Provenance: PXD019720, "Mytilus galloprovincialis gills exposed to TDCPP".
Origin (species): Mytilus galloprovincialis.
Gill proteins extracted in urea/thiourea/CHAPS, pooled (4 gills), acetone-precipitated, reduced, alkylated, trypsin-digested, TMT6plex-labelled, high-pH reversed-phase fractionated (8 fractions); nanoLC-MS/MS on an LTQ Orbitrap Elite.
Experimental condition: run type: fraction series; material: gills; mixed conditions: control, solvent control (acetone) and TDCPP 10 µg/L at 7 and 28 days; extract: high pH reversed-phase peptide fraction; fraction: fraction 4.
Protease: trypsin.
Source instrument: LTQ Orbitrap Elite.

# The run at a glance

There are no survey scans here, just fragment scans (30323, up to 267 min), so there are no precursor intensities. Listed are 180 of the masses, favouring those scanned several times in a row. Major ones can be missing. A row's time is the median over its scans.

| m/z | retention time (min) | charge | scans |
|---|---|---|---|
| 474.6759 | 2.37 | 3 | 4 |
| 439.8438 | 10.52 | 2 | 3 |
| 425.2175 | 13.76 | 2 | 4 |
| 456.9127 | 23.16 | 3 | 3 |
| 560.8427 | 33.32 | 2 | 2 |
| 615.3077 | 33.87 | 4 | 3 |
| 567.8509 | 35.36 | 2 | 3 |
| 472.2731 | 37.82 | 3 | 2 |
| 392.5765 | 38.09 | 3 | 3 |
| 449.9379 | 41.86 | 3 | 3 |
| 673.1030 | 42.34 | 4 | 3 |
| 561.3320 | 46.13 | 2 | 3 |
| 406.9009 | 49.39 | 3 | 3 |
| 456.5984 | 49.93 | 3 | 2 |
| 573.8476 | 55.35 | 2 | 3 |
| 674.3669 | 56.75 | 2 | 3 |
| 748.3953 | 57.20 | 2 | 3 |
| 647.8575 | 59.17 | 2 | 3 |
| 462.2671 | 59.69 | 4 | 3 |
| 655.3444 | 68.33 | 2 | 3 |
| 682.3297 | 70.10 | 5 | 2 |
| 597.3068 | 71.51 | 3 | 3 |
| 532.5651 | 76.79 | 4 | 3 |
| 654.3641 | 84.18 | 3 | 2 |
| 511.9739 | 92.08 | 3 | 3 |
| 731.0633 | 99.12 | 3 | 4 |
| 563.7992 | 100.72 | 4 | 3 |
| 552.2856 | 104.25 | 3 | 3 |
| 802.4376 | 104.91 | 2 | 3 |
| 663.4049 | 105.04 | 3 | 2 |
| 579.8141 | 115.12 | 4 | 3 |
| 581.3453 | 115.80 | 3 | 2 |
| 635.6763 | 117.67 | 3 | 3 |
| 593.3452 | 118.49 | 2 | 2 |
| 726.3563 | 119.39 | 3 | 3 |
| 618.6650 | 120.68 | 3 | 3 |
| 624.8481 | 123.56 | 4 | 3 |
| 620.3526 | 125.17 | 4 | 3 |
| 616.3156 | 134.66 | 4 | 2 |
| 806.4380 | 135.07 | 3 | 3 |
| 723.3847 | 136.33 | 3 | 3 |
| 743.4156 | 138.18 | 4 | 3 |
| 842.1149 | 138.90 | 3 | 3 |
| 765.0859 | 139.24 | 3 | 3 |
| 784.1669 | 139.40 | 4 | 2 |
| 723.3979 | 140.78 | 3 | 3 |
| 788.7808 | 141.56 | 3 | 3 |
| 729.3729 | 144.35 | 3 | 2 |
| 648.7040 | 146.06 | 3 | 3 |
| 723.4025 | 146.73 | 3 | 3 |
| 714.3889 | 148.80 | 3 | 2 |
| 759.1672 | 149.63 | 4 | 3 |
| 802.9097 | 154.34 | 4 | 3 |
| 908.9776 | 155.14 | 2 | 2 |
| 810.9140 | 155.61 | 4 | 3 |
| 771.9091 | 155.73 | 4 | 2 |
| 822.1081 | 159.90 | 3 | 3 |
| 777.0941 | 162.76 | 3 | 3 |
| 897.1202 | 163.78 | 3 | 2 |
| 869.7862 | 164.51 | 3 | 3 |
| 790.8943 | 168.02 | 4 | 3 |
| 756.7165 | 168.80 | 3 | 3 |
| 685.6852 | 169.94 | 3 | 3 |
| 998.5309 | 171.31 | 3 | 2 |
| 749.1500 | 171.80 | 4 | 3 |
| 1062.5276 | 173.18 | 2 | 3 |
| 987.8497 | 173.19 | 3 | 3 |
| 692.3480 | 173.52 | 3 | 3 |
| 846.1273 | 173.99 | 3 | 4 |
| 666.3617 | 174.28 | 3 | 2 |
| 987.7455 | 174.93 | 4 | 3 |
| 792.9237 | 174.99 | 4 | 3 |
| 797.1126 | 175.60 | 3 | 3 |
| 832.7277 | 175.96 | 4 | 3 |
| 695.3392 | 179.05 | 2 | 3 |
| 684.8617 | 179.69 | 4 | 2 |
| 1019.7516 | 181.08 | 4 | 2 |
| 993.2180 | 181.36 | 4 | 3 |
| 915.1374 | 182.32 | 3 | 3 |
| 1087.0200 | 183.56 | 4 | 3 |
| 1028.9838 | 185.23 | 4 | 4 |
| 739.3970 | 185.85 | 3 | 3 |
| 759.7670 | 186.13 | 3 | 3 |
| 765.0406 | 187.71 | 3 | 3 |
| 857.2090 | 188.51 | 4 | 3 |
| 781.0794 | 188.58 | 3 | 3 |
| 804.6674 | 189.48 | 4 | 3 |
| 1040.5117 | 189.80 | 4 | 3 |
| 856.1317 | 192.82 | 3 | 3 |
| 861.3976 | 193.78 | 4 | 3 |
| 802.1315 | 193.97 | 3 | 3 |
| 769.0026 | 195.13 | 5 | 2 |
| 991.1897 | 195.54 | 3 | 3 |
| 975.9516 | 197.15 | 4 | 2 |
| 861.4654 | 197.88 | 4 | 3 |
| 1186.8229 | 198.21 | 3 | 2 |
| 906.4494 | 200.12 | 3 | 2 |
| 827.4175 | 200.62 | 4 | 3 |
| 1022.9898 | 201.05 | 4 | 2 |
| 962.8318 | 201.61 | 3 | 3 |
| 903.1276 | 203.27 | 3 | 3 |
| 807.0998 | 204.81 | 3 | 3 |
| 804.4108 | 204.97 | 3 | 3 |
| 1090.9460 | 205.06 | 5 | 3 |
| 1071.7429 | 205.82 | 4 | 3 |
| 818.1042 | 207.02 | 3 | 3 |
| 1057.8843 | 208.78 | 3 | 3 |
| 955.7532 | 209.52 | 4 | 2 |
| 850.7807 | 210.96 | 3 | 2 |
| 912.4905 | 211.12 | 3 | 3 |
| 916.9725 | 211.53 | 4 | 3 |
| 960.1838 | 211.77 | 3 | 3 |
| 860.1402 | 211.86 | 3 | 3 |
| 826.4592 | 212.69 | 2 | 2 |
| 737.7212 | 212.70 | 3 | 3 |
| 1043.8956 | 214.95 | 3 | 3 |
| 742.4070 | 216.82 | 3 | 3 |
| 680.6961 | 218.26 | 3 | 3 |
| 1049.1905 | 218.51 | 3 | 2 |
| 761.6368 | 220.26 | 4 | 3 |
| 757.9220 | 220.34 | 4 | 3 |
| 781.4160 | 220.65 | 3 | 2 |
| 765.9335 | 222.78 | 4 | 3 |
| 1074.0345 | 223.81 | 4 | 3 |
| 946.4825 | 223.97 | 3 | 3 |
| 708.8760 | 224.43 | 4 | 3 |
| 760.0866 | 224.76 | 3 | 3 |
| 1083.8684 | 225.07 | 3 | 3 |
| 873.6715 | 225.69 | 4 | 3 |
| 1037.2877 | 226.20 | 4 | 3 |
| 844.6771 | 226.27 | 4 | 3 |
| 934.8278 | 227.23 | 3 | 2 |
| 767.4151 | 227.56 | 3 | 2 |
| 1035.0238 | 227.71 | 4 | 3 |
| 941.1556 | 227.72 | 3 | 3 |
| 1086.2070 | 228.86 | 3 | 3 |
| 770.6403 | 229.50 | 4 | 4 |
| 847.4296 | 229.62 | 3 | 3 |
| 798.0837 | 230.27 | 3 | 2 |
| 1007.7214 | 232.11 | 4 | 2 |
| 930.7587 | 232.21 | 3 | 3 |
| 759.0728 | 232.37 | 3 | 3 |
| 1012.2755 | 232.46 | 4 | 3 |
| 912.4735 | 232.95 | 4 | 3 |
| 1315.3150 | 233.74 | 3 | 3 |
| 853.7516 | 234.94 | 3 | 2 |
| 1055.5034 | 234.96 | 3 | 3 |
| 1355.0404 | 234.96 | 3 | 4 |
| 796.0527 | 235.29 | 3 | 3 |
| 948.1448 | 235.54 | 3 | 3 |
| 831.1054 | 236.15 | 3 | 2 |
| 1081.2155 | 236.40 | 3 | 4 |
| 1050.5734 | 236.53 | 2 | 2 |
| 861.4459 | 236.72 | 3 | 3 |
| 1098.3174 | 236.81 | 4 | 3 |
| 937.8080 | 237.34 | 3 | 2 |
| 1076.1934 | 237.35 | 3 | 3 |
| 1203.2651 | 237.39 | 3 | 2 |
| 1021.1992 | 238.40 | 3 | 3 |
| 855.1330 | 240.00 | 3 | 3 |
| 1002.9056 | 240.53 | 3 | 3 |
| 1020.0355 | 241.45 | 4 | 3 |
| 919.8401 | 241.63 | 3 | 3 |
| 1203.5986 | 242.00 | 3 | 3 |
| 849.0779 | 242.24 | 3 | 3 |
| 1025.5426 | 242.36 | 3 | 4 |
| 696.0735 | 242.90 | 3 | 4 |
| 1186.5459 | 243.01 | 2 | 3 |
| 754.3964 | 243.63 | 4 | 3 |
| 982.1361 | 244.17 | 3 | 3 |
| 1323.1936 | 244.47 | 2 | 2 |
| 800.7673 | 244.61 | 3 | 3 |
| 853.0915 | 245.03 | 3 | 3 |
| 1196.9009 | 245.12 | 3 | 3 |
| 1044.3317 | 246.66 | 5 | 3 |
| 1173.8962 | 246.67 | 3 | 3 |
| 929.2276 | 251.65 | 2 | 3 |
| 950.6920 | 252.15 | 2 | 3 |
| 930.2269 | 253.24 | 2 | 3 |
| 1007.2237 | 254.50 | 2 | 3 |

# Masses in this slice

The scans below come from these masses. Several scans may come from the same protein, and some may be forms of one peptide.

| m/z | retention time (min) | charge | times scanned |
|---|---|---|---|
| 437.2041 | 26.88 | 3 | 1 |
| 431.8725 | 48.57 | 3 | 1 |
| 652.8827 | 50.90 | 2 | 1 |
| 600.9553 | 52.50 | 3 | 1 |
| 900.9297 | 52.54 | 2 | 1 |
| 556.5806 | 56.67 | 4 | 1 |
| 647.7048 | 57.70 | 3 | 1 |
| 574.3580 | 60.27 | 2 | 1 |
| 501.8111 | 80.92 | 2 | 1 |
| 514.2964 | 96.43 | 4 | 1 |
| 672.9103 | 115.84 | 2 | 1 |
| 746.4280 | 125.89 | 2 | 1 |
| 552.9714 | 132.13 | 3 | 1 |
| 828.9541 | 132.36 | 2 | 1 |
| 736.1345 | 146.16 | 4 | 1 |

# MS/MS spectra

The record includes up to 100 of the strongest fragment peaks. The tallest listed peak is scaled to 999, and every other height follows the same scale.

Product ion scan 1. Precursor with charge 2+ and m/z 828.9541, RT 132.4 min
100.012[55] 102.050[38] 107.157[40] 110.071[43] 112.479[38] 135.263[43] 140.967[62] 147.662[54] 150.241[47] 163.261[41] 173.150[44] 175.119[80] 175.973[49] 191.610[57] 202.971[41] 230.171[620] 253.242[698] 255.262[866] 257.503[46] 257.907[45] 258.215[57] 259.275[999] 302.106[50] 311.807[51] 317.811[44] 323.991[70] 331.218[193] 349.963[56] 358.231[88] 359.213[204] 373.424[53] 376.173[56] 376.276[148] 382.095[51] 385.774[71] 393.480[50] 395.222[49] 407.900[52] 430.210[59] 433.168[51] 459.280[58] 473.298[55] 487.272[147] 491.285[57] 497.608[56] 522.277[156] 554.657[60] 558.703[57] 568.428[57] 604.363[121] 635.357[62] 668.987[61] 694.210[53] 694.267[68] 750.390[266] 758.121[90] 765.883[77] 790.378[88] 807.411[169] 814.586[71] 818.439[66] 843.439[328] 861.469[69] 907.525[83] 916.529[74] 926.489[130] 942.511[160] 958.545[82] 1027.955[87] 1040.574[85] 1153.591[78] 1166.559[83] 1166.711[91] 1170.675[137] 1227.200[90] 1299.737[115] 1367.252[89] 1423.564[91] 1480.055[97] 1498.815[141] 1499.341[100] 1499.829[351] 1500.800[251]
Possible peptides: {"(tmt)-EYIDGFVNNK(tmt)": "90%"}
Protein: EF-hand domain-containing protein (MGAL_10B051891, A0A8B6DN95)
Ion assignments:
ion	m/z
y1	376.276
y3	604.363
y6	907.525
b1	359.213
b2	522.277
b3	635.357
b4	750.390
b5	807.411
y2-NH3	473.298
a1	331.218
whole tag	230.171

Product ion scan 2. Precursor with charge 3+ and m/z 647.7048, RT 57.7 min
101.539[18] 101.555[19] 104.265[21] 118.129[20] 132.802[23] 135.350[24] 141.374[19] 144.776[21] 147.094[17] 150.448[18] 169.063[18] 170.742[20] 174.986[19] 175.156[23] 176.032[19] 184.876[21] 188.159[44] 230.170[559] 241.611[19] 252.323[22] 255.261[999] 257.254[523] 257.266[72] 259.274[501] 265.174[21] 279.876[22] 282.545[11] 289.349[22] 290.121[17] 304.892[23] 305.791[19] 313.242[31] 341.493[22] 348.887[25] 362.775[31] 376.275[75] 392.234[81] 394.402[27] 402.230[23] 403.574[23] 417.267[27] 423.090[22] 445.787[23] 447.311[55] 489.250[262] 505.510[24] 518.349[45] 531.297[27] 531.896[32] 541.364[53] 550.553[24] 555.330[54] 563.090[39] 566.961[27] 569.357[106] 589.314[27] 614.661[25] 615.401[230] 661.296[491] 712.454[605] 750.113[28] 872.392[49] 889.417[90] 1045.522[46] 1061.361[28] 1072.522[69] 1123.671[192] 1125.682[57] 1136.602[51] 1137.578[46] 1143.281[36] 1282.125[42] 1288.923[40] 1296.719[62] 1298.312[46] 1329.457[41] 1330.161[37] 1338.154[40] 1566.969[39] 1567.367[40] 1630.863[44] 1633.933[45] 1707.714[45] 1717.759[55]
Possible peptides: {"(tmt)-GSN(deam)GDPNK(tmt)PPAAK(tmt)": "95%"}
Protein: Mitochondria-eating protein C-terminal domain-containing protein (MGAL_10B048980, A0A8B6BW48)
Ion assignments:
ion	m/z
y1	376.275
y2	447.311
y3	518.349
y4	615.401
y5	712.454
b3	489.250
b5	661.296
b7	872.392
int. PNK(tmt)	569.357
whole tag	230.170

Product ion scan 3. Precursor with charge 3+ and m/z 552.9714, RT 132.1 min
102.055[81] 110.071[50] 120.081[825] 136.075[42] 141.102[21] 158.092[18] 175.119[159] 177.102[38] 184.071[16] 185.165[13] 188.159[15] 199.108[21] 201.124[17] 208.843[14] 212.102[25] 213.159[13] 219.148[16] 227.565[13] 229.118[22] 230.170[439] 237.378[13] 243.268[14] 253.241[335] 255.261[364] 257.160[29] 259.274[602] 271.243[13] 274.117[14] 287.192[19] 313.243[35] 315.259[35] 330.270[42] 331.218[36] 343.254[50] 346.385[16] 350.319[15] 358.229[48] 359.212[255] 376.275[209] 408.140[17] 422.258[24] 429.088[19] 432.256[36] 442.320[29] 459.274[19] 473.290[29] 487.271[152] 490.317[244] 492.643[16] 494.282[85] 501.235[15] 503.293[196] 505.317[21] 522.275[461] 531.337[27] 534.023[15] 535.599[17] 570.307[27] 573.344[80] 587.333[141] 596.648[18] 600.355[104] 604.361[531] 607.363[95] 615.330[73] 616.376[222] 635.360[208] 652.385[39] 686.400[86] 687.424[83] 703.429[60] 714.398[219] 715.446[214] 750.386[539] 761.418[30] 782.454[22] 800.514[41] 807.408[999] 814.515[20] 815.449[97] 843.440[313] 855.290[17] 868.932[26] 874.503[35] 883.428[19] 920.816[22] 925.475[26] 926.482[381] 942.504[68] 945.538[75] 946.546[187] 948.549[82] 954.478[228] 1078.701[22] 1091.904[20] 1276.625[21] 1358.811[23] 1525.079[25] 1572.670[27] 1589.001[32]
The same neutral mass as scan 1, in a different charge state and at about the same time. The peaks in common include scan 1's b1, b2, b3, b4, b5, y1 and y3.
Possible peptides: {"(tmt)-EYIDGFVNNK(tmt)": "99%"}
Protein: EF-hand domain-containing protein (MGAL_10B051891, A0A8B6DN95)
Ion assignments:
ion	m/z
y1	376.275
y2	490.317
y3	604.361
y4	703.429
b1	359.212
b2	522.275
b3	635.360
b4	750.386
b5	807.408
b6	954.478
y2-NH3	473.290
y3-NH3	587.333
y4-NH3	686.400
a1	331.218
a2	494.282
a3	607.363
a6	926.482
int. ID-CO	201.124
int. ID	229.118
Imm-E	102.055
Imm-F	120.081
Imm-Y	136.075
whole tag	230.170

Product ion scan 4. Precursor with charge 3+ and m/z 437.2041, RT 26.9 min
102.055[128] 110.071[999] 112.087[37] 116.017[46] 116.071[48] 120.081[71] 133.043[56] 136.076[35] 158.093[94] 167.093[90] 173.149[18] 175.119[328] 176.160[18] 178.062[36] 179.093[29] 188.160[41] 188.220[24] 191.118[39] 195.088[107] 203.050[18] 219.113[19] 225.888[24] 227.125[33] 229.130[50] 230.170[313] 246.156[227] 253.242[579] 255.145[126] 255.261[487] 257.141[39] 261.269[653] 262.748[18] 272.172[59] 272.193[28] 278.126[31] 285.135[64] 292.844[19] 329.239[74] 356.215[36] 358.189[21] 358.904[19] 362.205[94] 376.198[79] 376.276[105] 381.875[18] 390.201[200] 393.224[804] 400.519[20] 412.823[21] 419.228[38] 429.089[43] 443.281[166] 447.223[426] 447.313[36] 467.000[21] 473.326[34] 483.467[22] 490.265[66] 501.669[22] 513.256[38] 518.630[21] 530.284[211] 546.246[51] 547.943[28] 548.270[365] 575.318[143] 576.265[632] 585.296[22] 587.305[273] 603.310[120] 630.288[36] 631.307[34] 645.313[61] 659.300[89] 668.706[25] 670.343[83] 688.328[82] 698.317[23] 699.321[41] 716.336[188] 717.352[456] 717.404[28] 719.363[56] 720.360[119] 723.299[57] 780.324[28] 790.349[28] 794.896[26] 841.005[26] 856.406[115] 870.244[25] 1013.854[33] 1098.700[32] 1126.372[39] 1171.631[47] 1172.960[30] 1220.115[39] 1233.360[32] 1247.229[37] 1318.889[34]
Possible peptides: {"(tmt)-C(cam)GEM(ox)GHFAR": "99%"}
Protein: Cellular nucleic acid-binding protein (MGAL_10B003447, A0A8B6EM47)
Ion assignments:
ion	m/z
y1	175.119
y2	246.156
y3	393.224
y4	530.284
y5	587.305
b1	390.201
b2	447.223
b3	576.265
b4	723.299
b5	780.324
y1-NH3	158.093
y2-NH3	229.130
y3-NH3	376.198
y4-NH3	513.256
y6-CH4SO	670.343
y8-CH4SO	856.406
b4-CH4SO	659.300
a1	362.205
a2	419.228
a3	548.270
int. GH-CO	167.093
int. FA-CO	191.118
int. GH	195.088
int. FA	219.113
int. HF-CO	257.141
int. HF	285.135
Imm-E	102.055
Imm-H	110.071
Imm-R-NH3	112.087
Imm-F	120.081
Imm-C(cam)	133.043
whole tag	230.170

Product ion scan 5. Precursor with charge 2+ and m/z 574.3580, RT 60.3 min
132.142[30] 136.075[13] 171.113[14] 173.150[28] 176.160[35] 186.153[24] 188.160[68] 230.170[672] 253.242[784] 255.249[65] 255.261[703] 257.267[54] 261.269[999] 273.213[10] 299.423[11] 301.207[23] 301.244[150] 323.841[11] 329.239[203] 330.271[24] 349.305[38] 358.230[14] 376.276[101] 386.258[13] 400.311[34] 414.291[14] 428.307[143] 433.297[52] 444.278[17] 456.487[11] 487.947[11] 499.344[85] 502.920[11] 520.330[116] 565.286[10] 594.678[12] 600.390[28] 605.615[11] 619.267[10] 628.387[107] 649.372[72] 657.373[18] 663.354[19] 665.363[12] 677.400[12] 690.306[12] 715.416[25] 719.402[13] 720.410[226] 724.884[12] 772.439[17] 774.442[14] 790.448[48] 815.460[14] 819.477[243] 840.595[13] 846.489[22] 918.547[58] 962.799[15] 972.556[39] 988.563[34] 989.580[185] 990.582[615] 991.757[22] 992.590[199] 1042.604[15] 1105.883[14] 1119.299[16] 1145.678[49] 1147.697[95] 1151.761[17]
Possible peptides: {"(tmt)-VVAESGK(tmt)": "99%"}
Protein: Neuronal cell adhesion molecule (MGAL_10B030558, A0A8B6CI58)
Ion assignments:
ion	m/z
y1	376.276
y2	433.297
y3	520.330
y4	649.372
y5	720.410
y6	819.477
b1	329.239
b2	428.307
b3	499.344
b4	628.387
b5	715.416
b6	772.439
a1	301.244
a2	400.311
a4	600.390
whole tag	230.170

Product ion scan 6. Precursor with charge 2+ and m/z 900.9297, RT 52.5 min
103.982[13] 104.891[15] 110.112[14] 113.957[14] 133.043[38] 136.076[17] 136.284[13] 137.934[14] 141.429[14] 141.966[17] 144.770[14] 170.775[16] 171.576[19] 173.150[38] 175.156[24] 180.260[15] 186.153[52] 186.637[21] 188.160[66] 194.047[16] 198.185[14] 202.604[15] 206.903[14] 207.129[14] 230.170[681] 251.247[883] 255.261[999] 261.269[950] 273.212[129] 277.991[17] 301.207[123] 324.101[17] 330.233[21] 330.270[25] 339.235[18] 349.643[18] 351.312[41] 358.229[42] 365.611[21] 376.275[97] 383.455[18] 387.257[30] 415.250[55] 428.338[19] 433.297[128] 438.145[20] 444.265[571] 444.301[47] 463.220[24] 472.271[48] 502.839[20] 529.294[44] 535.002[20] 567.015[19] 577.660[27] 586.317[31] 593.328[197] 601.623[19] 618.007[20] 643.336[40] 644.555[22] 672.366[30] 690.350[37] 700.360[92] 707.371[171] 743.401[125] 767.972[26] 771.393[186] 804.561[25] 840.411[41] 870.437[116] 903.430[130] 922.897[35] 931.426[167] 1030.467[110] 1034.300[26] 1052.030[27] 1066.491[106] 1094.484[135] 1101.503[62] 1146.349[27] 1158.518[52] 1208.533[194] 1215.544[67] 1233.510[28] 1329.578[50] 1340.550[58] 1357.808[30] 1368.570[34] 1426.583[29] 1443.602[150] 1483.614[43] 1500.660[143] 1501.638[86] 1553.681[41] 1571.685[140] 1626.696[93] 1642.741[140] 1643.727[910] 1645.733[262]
Possible peptides: {"(tmt)-AGGGGGGGAC(cam)YNC(cam)GK(tmt)": "99%"}
Protein: a variant or close relative of Cellular nucleic acid-binding protein (MGAL_10B003447, A0A8B6EM47)
Ion assignments:
ion	m/z
y1	376.275
y2	433.297
y3	593.328
y4	707.371
y5	870.437
y6	1030.467
y7	1101.503
y8	1158.518
y9	1215.544
y11	1329.578
y14	1500.660
b1	301.207
b2	358.229
b3	415.250
b4	472.271
b5	529.294
b6	586.317
b7	643.336
b8	700.360
b9	771.393
b10	931.426
b11	1094.484
b12	1208.533
b13	1368.570
y4-NH3	690.350
y14-NH3	1483.614
a1	273.212
a2	330.233
a3	387.257
a8	672.366
a9	743.401
a10	903.430
a11	1066.491
int. C(cam)YN	438.145
Imm-C(cam)	133.043
Imm-Y	136.076
whole tag	230.170

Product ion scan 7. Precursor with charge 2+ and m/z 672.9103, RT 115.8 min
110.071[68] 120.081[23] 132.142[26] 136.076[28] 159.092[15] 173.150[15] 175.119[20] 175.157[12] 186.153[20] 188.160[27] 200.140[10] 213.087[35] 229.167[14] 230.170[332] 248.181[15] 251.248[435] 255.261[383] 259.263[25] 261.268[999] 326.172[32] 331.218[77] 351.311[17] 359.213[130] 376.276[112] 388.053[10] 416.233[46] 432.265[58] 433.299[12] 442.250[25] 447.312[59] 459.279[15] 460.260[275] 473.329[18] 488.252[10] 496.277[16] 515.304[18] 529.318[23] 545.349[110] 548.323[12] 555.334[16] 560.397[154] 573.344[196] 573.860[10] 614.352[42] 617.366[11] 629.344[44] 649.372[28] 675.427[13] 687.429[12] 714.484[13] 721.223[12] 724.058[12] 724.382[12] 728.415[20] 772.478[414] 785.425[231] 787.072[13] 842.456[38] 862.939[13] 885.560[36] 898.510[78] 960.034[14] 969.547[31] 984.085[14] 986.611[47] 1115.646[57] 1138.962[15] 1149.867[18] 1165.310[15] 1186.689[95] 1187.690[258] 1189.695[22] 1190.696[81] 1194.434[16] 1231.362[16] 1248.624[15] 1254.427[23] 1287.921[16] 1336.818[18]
Possible peptides: {"(tmt)-ETLPDLAK(tmt)": "99%"}
Protein: Uncharacterized protein (MGAL_10B066940, A0A8B6E6J3)
Ion assignments:
ion	m/z
y1	376.276
y2	447.312
y3	560.397
y4	675.427
y5	772.478
y6	885.560
y7	986.611
b1	359.213
b2	460.260
b3	573.344
b5	785.425
b6	898.510
b7	969.547
b2-H2O	442.250
b3-H2O	555.334
a1	331.218
a2	432.265
a3	545.349
int. LPD	326.172
whole tag	230.170

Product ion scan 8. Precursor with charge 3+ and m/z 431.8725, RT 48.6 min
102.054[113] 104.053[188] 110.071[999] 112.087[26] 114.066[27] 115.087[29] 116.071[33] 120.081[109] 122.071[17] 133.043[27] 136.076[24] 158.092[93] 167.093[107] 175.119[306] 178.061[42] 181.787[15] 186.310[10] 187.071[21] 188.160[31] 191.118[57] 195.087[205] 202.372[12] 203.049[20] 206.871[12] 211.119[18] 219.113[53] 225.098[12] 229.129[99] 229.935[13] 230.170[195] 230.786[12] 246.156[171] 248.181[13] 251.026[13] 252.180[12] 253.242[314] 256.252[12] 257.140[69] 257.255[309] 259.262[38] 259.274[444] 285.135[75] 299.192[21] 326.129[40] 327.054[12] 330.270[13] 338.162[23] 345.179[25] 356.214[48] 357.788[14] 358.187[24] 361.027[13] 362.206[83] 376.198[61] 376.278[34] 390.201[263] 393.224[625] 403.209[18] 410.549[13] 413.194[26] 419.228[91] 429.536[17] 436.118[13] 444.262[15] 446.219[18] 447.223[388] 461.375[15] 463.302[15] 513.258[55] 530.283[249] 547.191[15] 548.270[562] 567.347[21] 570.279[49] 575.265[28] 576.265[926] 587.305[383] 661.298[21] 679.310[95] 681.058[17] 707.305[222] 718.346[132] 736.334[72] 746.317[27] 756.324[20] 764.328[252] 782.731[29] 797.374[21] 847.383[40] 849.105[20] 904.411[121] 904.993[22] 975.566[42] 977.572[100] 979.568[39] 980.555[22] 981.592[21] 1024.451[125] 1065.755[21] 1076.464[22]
Compared with scan 4, the neutral mass is about 15.99 Da lighter. The peaks in common include that scan's b1, b2, b3, y1, y2, y3, y4 and y5. Shifted by that mass: scan 4's b4 to 707.305, b5 to 764.328.
Possible peptides: {"(tmt)-C(cam)GEMGHFAR": "99%"}
Protein: Cellular nucleic acid-binding protein (MGAL_10B003447, A0A8B6EM47)
Ion assignments:
ion	m/z
y1	175.119
y2	246.156
y3	393.224
y4	530.283
y5	587.305
y6	718.346
y7	847.383
y8	904.411
b1	390.201
b2	447.223
b3	576.265
b4	707.305
b5	764.328
y1-NH3	158.092
y2-NH3	229.129
y3-NH3	376.198
y4-NH3	513.258
y5-NH3	570.279
b5-H2O	746.317
a1	362.206
a2	419.228
a3	548.270
a4	679.310
a5	736.334
int. GH-CO	167.093
int. GE	187.071
int. FA-CO	191.118
int. GH	195.087
int. FA	219.113
int. HF-CO	257.140
int. HF	285.135
int. MGH	326.129
int. GHFA	413.194
Imm-E	102.054
Imm-M	104.053
Imm-H	110.071
Imm-R-NH3	112.087
Imm-F	120.081
Imm-C(cam)	133.043
whole tag	230.170

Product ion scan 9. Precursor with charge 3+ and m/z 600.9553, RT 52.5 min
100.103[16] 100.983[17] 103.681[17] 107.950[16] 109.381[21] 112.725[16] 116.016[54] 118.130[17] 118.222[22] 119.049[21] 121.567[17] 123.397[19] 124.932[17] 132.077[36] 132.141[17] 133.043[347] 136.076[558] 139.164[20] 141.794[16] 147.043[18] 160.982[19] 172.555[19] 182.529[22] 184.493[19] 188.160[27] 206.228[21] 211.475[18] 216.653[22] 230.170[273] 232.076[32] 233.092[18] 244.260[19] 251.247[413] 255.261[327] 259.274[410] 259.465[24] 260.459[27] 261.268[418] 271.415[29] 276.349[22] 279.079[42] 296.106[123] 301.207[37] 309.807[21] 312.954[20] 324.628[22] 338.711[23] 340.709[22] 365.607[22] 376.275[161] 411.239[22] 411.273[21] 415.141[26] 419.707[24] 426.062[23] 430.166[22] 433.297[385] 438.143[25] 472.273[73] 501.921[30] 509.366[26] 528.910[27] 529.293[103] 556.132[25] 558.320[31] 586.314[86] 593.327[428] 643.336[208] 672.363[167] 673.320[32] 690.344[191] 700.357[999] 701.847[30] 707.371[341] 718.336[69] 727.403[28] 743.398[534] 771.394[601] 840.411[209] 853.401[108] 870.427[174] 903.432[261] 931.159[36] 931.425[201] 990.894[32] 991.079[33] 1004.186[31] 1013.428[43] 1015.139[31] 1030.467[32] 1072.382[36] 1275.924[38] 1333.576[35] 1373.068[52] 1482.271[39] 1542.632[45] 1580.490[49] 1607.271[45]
Same neutral mass as scan 6, in a different charge state and at about the same time. Recurring here: scan 6's b9, b10, y1, y2, y3, y4, y5 and y6.
Possible peptides: {"(tmt)-AGGGGGGGAC(cam)YNC(cam)GK(tmt)": "99%"}
Protein: a variant or close relative of Cellular nucleic acid-binding protein (MGAL_10B003447, A0A8B6EM47)
Ion assignments:
ion	m/z
y1	376.275
y2	433.297
y3	593.327
y4	707.371
y5	870.427
y6	1030.467
b1	301.207
b4	472.273
b5	529.293
b6	586.314
b7	643.336
b8	700.357
b9	771.394
b10	931.425
y4-NH3	690.344
y5-NH3	853.401
y6-NH3	1013.428
a6	558.320
a8	672.363
a9	743.398
a10	903.432
int. AC(cam)	232.076
int. C(cam)YN	438.143
Imm-C(cam)	133.043
Imm-Y	136.076
whole tag	230.170

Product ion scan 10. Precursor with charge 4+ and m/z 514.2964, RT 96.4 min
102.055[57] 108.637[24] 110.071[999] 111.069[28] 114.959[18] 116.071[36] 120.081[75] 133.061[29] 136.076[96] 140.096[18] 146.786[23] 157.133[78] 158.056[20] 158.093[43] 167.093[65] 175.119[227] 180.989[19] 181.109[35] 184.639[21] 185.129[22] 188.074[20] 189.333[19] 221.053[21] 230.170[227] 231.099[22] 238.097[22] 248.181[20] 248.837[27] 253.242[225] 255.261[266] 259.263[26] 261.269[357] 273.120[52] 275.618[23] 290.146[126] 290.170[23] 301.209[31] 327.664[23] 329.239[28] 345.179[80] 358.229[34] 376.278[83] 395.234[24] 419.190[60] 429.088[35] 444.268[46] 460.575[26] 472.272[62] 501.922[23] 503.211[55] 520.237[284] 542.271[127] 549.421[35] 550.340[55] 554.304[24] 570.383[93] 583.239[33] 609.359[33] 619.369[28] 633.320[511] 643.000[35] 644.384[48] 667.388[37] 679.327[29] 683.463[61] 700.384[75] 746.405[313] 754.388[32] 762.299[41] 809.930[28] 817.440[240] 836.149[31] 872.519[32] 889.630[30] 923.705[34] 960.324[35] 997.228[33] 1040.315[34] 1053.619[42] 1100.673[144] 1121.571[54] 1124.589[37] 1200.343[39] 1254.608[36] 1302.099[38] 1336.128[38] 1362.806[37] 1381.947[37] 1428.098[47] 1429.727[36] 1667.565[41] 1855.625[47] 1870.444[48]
Possible peptides: {"(tmt)-VDK(tmt)IEGHAILTEDR": "99%"}
Protein: Glutathione reductase (MGAL_10B029158, A0A8B6DU33)
Ion assignments:
ion	m/z
y1	175.119
y2	290.146
y3	419.190
y4	520.237
y5	633.320
y6	746.405
y7	817.440
b1	329.239
b2	444.268
b6	1100.673
b7 2+	619.369
y1-NH3	158.093
y2-NH3	273.120
y4-NH3	503.211
int. AI-CO	157.133
int. AI	185.129
int. TE	231.099
Imm-E	102.055
Imm-H	110.071
whole tag	230.170

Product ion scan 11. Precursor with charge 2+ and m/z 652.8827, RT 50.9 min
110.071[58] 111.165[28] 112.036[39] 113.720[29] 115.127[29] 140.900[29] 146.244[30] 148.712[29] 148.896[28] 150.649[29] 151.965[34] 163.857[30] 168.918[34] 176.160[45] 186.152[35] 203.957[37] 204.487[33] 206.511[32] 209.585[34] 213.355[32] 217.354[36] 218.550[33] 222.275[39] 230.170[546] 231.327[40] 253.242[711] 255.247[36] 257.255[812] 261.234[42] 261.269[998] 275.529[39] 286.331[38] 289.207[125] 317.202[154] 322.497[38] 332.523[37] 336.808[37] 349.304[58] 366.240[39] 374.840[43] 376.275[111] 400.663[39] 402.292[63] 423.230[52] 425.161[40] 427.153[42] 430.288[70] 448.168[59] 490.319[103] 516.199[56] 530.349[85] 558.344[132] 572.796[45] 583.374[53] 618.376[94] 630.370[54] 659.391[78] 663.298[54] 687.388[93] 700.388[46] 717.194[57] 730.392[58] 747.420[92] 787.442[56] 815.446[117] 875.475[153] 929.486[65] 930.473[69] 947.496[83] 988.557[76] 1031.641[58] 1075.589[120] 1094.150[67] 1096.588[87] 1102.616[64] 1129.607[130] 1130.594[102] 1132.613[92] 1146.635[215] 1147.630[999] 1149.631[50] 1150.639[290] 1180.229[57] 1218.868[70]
Possible peptides: unidentified

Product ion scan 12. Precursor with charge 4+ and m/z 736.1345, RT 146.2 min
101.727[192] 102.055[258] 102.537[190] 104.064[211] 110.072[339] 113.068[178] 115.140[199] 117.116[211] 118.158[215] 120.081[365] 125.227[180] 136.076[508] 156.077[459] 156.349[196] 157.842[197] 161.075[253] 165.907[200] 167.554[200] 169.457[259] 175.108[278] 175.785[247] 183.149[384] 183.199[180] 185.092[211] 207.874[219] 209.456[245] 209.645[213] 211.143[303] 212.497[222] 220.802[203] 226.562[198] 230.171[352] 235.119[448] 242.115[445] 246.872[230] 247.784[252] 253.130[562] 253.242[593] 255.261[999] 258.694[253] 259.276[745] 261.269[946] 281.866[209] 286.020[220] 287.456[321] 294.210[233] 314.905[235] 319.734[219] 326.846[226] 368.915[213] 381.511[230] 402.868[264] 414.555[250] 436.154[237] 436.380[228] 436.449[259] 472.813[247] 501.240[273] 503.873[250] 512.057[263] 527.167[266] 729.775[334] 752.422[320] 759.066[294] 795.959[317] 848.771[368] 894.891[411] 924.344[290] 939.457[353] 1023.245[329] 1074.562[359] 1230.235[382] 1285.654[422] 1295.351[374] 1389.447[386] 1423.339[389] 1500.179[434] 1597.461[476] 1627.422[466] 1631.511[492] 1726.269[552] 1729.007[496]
Possible peptides: no confident match

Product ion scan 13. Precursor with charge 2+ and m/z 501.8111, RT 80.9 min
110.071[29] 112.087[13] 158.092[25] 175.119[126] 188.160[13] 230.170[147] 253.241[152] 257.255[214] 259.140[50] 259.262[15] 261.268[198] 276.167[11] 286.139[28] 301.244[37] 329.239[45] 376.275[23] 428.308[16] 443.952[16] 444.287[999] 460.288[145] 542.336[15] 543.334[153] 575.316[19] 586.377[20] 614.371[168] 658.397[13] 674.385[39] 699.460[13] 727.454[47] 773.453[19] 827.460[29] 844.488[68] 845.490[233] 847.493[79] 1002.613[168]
Possible peptides: {"(tmt)-VVDAITR": "99%"}
Protein: Paired box protein 2 (MGAL_10B093878, A0A8B6CCJ0)
Ion assignments:
ion	m/z
y1	175.119
y2	276.167
y4	460.288
y5	575.316
y6	674.385
b1	329.239
b2	428.308
b3	543.334
b4	614.371
b5	727.454
y1-NH3	158.092
y2-NH3	259.140
a1	301.244
a4	586.377
a5	699.460
p	1002.613
int. VDA	286.139
Imm-R-NH3	112.087
whole tag	230.170

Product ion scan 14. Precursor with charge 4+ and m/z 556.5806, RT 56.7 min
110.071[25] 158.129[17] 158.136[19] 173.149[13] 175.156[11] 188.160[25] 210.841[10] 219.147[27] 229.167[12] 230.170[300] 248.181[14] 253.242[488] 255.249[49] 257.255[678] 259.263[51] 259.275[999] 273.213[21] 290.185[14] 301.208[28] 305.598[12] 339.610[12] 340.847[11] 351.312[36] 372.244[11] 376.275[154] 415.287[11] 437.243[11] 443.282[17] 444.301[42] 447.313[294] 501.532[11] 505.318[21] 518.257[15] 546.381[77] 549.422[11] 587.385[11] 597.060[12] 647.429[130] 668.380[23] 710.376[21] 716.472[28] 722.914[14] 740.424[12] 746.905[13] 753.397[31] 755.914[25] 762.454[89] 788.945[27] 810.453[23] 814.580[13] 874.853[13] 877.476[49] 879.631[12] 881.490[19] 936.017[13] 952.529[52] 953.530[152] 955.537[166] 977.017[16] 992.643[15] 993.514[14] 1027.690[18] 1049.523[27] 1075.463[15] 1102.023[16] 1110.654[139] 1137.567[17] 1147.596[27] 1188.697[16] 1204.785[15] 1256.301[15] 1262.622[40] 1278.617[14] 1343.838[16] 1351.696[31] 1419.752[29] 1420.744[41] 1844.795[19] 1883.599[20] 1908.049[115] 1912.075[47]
Possible peptides: {"(tmt)-K(tmt)ETK(tmt)GDDDTVAK(tmt)": "99%"}
Protein: Mitochondria-eating protein C-terminal domain-containing protein (MGAL_10B048980, A0A8B6BW48)
Ion assignments:
ion	m/z
y1	376.275
y2	447.313
y3	546.381
y4	647.429
y5	762.454
y6	877.476
y8	1049.523
b2	716.472
b8 2+	788.945
b7-NH3 2+	722.914
whole tag	230.170

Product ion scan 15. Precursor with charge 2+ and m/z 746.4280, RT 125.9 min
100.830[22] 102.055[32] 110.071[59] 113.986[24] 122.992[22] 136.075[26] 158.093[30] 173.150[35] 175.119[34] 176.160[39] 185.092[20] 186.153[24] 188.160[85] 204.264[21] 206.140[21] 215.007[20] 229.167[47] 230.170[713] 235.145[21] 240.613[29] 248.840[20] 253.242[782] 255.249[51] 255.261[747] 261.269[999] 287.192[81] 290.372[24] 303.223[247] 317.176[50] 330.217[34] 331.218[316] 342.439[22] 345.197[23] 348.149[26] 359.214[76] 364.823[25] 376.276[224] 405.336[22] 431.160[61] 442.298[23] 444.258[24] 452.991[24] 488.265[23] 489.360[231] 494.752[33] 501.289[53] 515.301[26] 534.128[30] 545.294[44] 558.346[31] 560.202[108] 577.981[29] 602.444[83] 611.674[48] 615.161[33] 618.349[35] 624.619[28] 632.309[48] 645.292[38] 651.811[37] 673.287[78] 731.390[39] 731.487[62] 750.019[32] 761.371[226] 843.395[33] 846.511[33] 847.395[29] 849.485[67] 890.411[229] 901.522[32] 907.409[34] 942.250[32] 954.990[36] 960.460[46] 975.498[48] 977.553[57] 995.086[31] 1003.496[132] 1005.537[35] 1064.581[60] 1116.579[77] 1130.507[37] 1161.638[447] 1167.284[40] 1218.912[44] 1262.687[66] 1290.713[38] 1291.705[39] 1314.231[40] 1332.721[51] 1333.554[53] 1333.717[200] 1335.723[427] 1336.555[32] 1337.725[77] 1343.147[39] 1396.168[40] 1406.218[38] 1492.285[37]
Possible peptides: {"(tmt)-TPSMDEIIK(tmt)": "99%"}
Protein: ATP-binding cassette, subfamily B (MDR/TAP), member 1 (MGAL_10B000800, A0A8B6DW57)
Ion assignments:
ion	m/z
y1	376.276
y2	489.360
y3	602.444
y4	731.487
y5	846.511
y6	977.553
y7	1064.581
y8	1161.638
b1	331.218
b3	515.301
b5	761.371
b6	890.411
b7	1003.496
b8	1116.579
a1	303.223
a7	975.498
int. PSMD	431.160
int. PSMDE	560.202
int. PSMDEI	673.287
Imm-E	102.055
whole tag	230.170

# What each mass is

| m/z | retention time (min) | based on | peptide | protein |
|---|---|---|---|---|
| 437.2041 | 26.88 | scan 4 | (tmt)-C(cam)GEM(ox)GHFAR | Cellular nucleic acid-binding protein (A0A8B6EM47) |
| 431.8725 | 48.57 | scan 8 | (tmt)-C(cam)GEMGHFAR | Cellular nucleic acid-binding protein (A0A8B6EM47) |
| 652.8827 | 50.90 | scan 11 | not assigned | - |
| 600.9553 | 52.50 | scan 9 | (tmt)-AGGGGGGGAC(cam)YNC(cam)GK(tmt) | a variant or close relative of Cellular nucleic acid-binding protein (A0A8B6EM47) |
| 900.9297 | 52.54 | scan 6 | (tmt)-AGGGGGGGAC(cam)YNC(cam)GK(tmt) | a variant or close relative of Cellular nucleic acid-binding protein (A0A8B6EM47) |
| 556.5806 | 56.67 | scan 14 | (tmt)-K(tmt)ETK(tmt)GDDDTVAK(tmt) | Mitochondria-eating protein C-terminal domain-containing protein (A0A8B6BW48) |
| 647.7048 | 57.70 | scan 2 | (tmt)-GSN(deam)GDPNK(tmt)PPAAK(tmt) | Mitochondria-eating protein C-terminal domain-containing protein (A0A8B6BW48) |
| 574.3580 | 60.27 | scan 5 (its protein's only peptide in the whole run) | (tmt)-VVAESGK(tmt) | Neuronal cell adhesion molecule (A0A8B6CI58) (rests on one peptide) |
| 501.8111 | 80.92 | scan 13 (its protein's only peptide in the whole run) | (tmt)-VVDAITR | Paired box protein 2 (A0A8B6CCJ0) (rests on one peptide) |
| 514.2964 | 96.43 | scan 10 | (tmt)-VDK(tmt)IEGHAILTEDR | Glutathione reductase (A0A8B6DU33) |
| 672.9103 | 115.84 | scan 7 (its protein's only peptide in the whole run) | (tmt)-ETLPDLAK(tmt) | Uncharacterized protein (A0A8B6E6J3) (rests on one peptide) |
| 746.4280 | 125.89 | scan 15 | (tmt)-TPSMDEIIK(tmt) | ATP-binding cassette, subfamily B (MDR/TAP), member 1 (A0A8B6DW57) |
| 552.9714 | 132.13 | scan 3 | (tmt)-EYIDGFVNNK(tmt) | EF-hand domain-containing protein (A0A8B6DN95) |
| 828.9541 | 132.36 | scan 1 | (tmt)-EYIDGFVNNK(tmt) | EF-hand domain-containing protein (A0A8B6DN95) |
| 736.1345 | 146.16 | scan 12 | not assigned | - |

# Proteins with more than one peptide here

- Scans 2 and 14: 2 peptides of Mitochondria-eating protein C-terminal domain-containing protein (MGAL_10B048980, A0A8B6BW48). These scans cover residues 128-140 and 457-468 of its 583 residues.
- Scans 4, 6, 8 and 9: 2 peptides of Cellular nucleic acid-binding protein (MGAL_10B003447, A0A8B6EM47) or of its close relatives.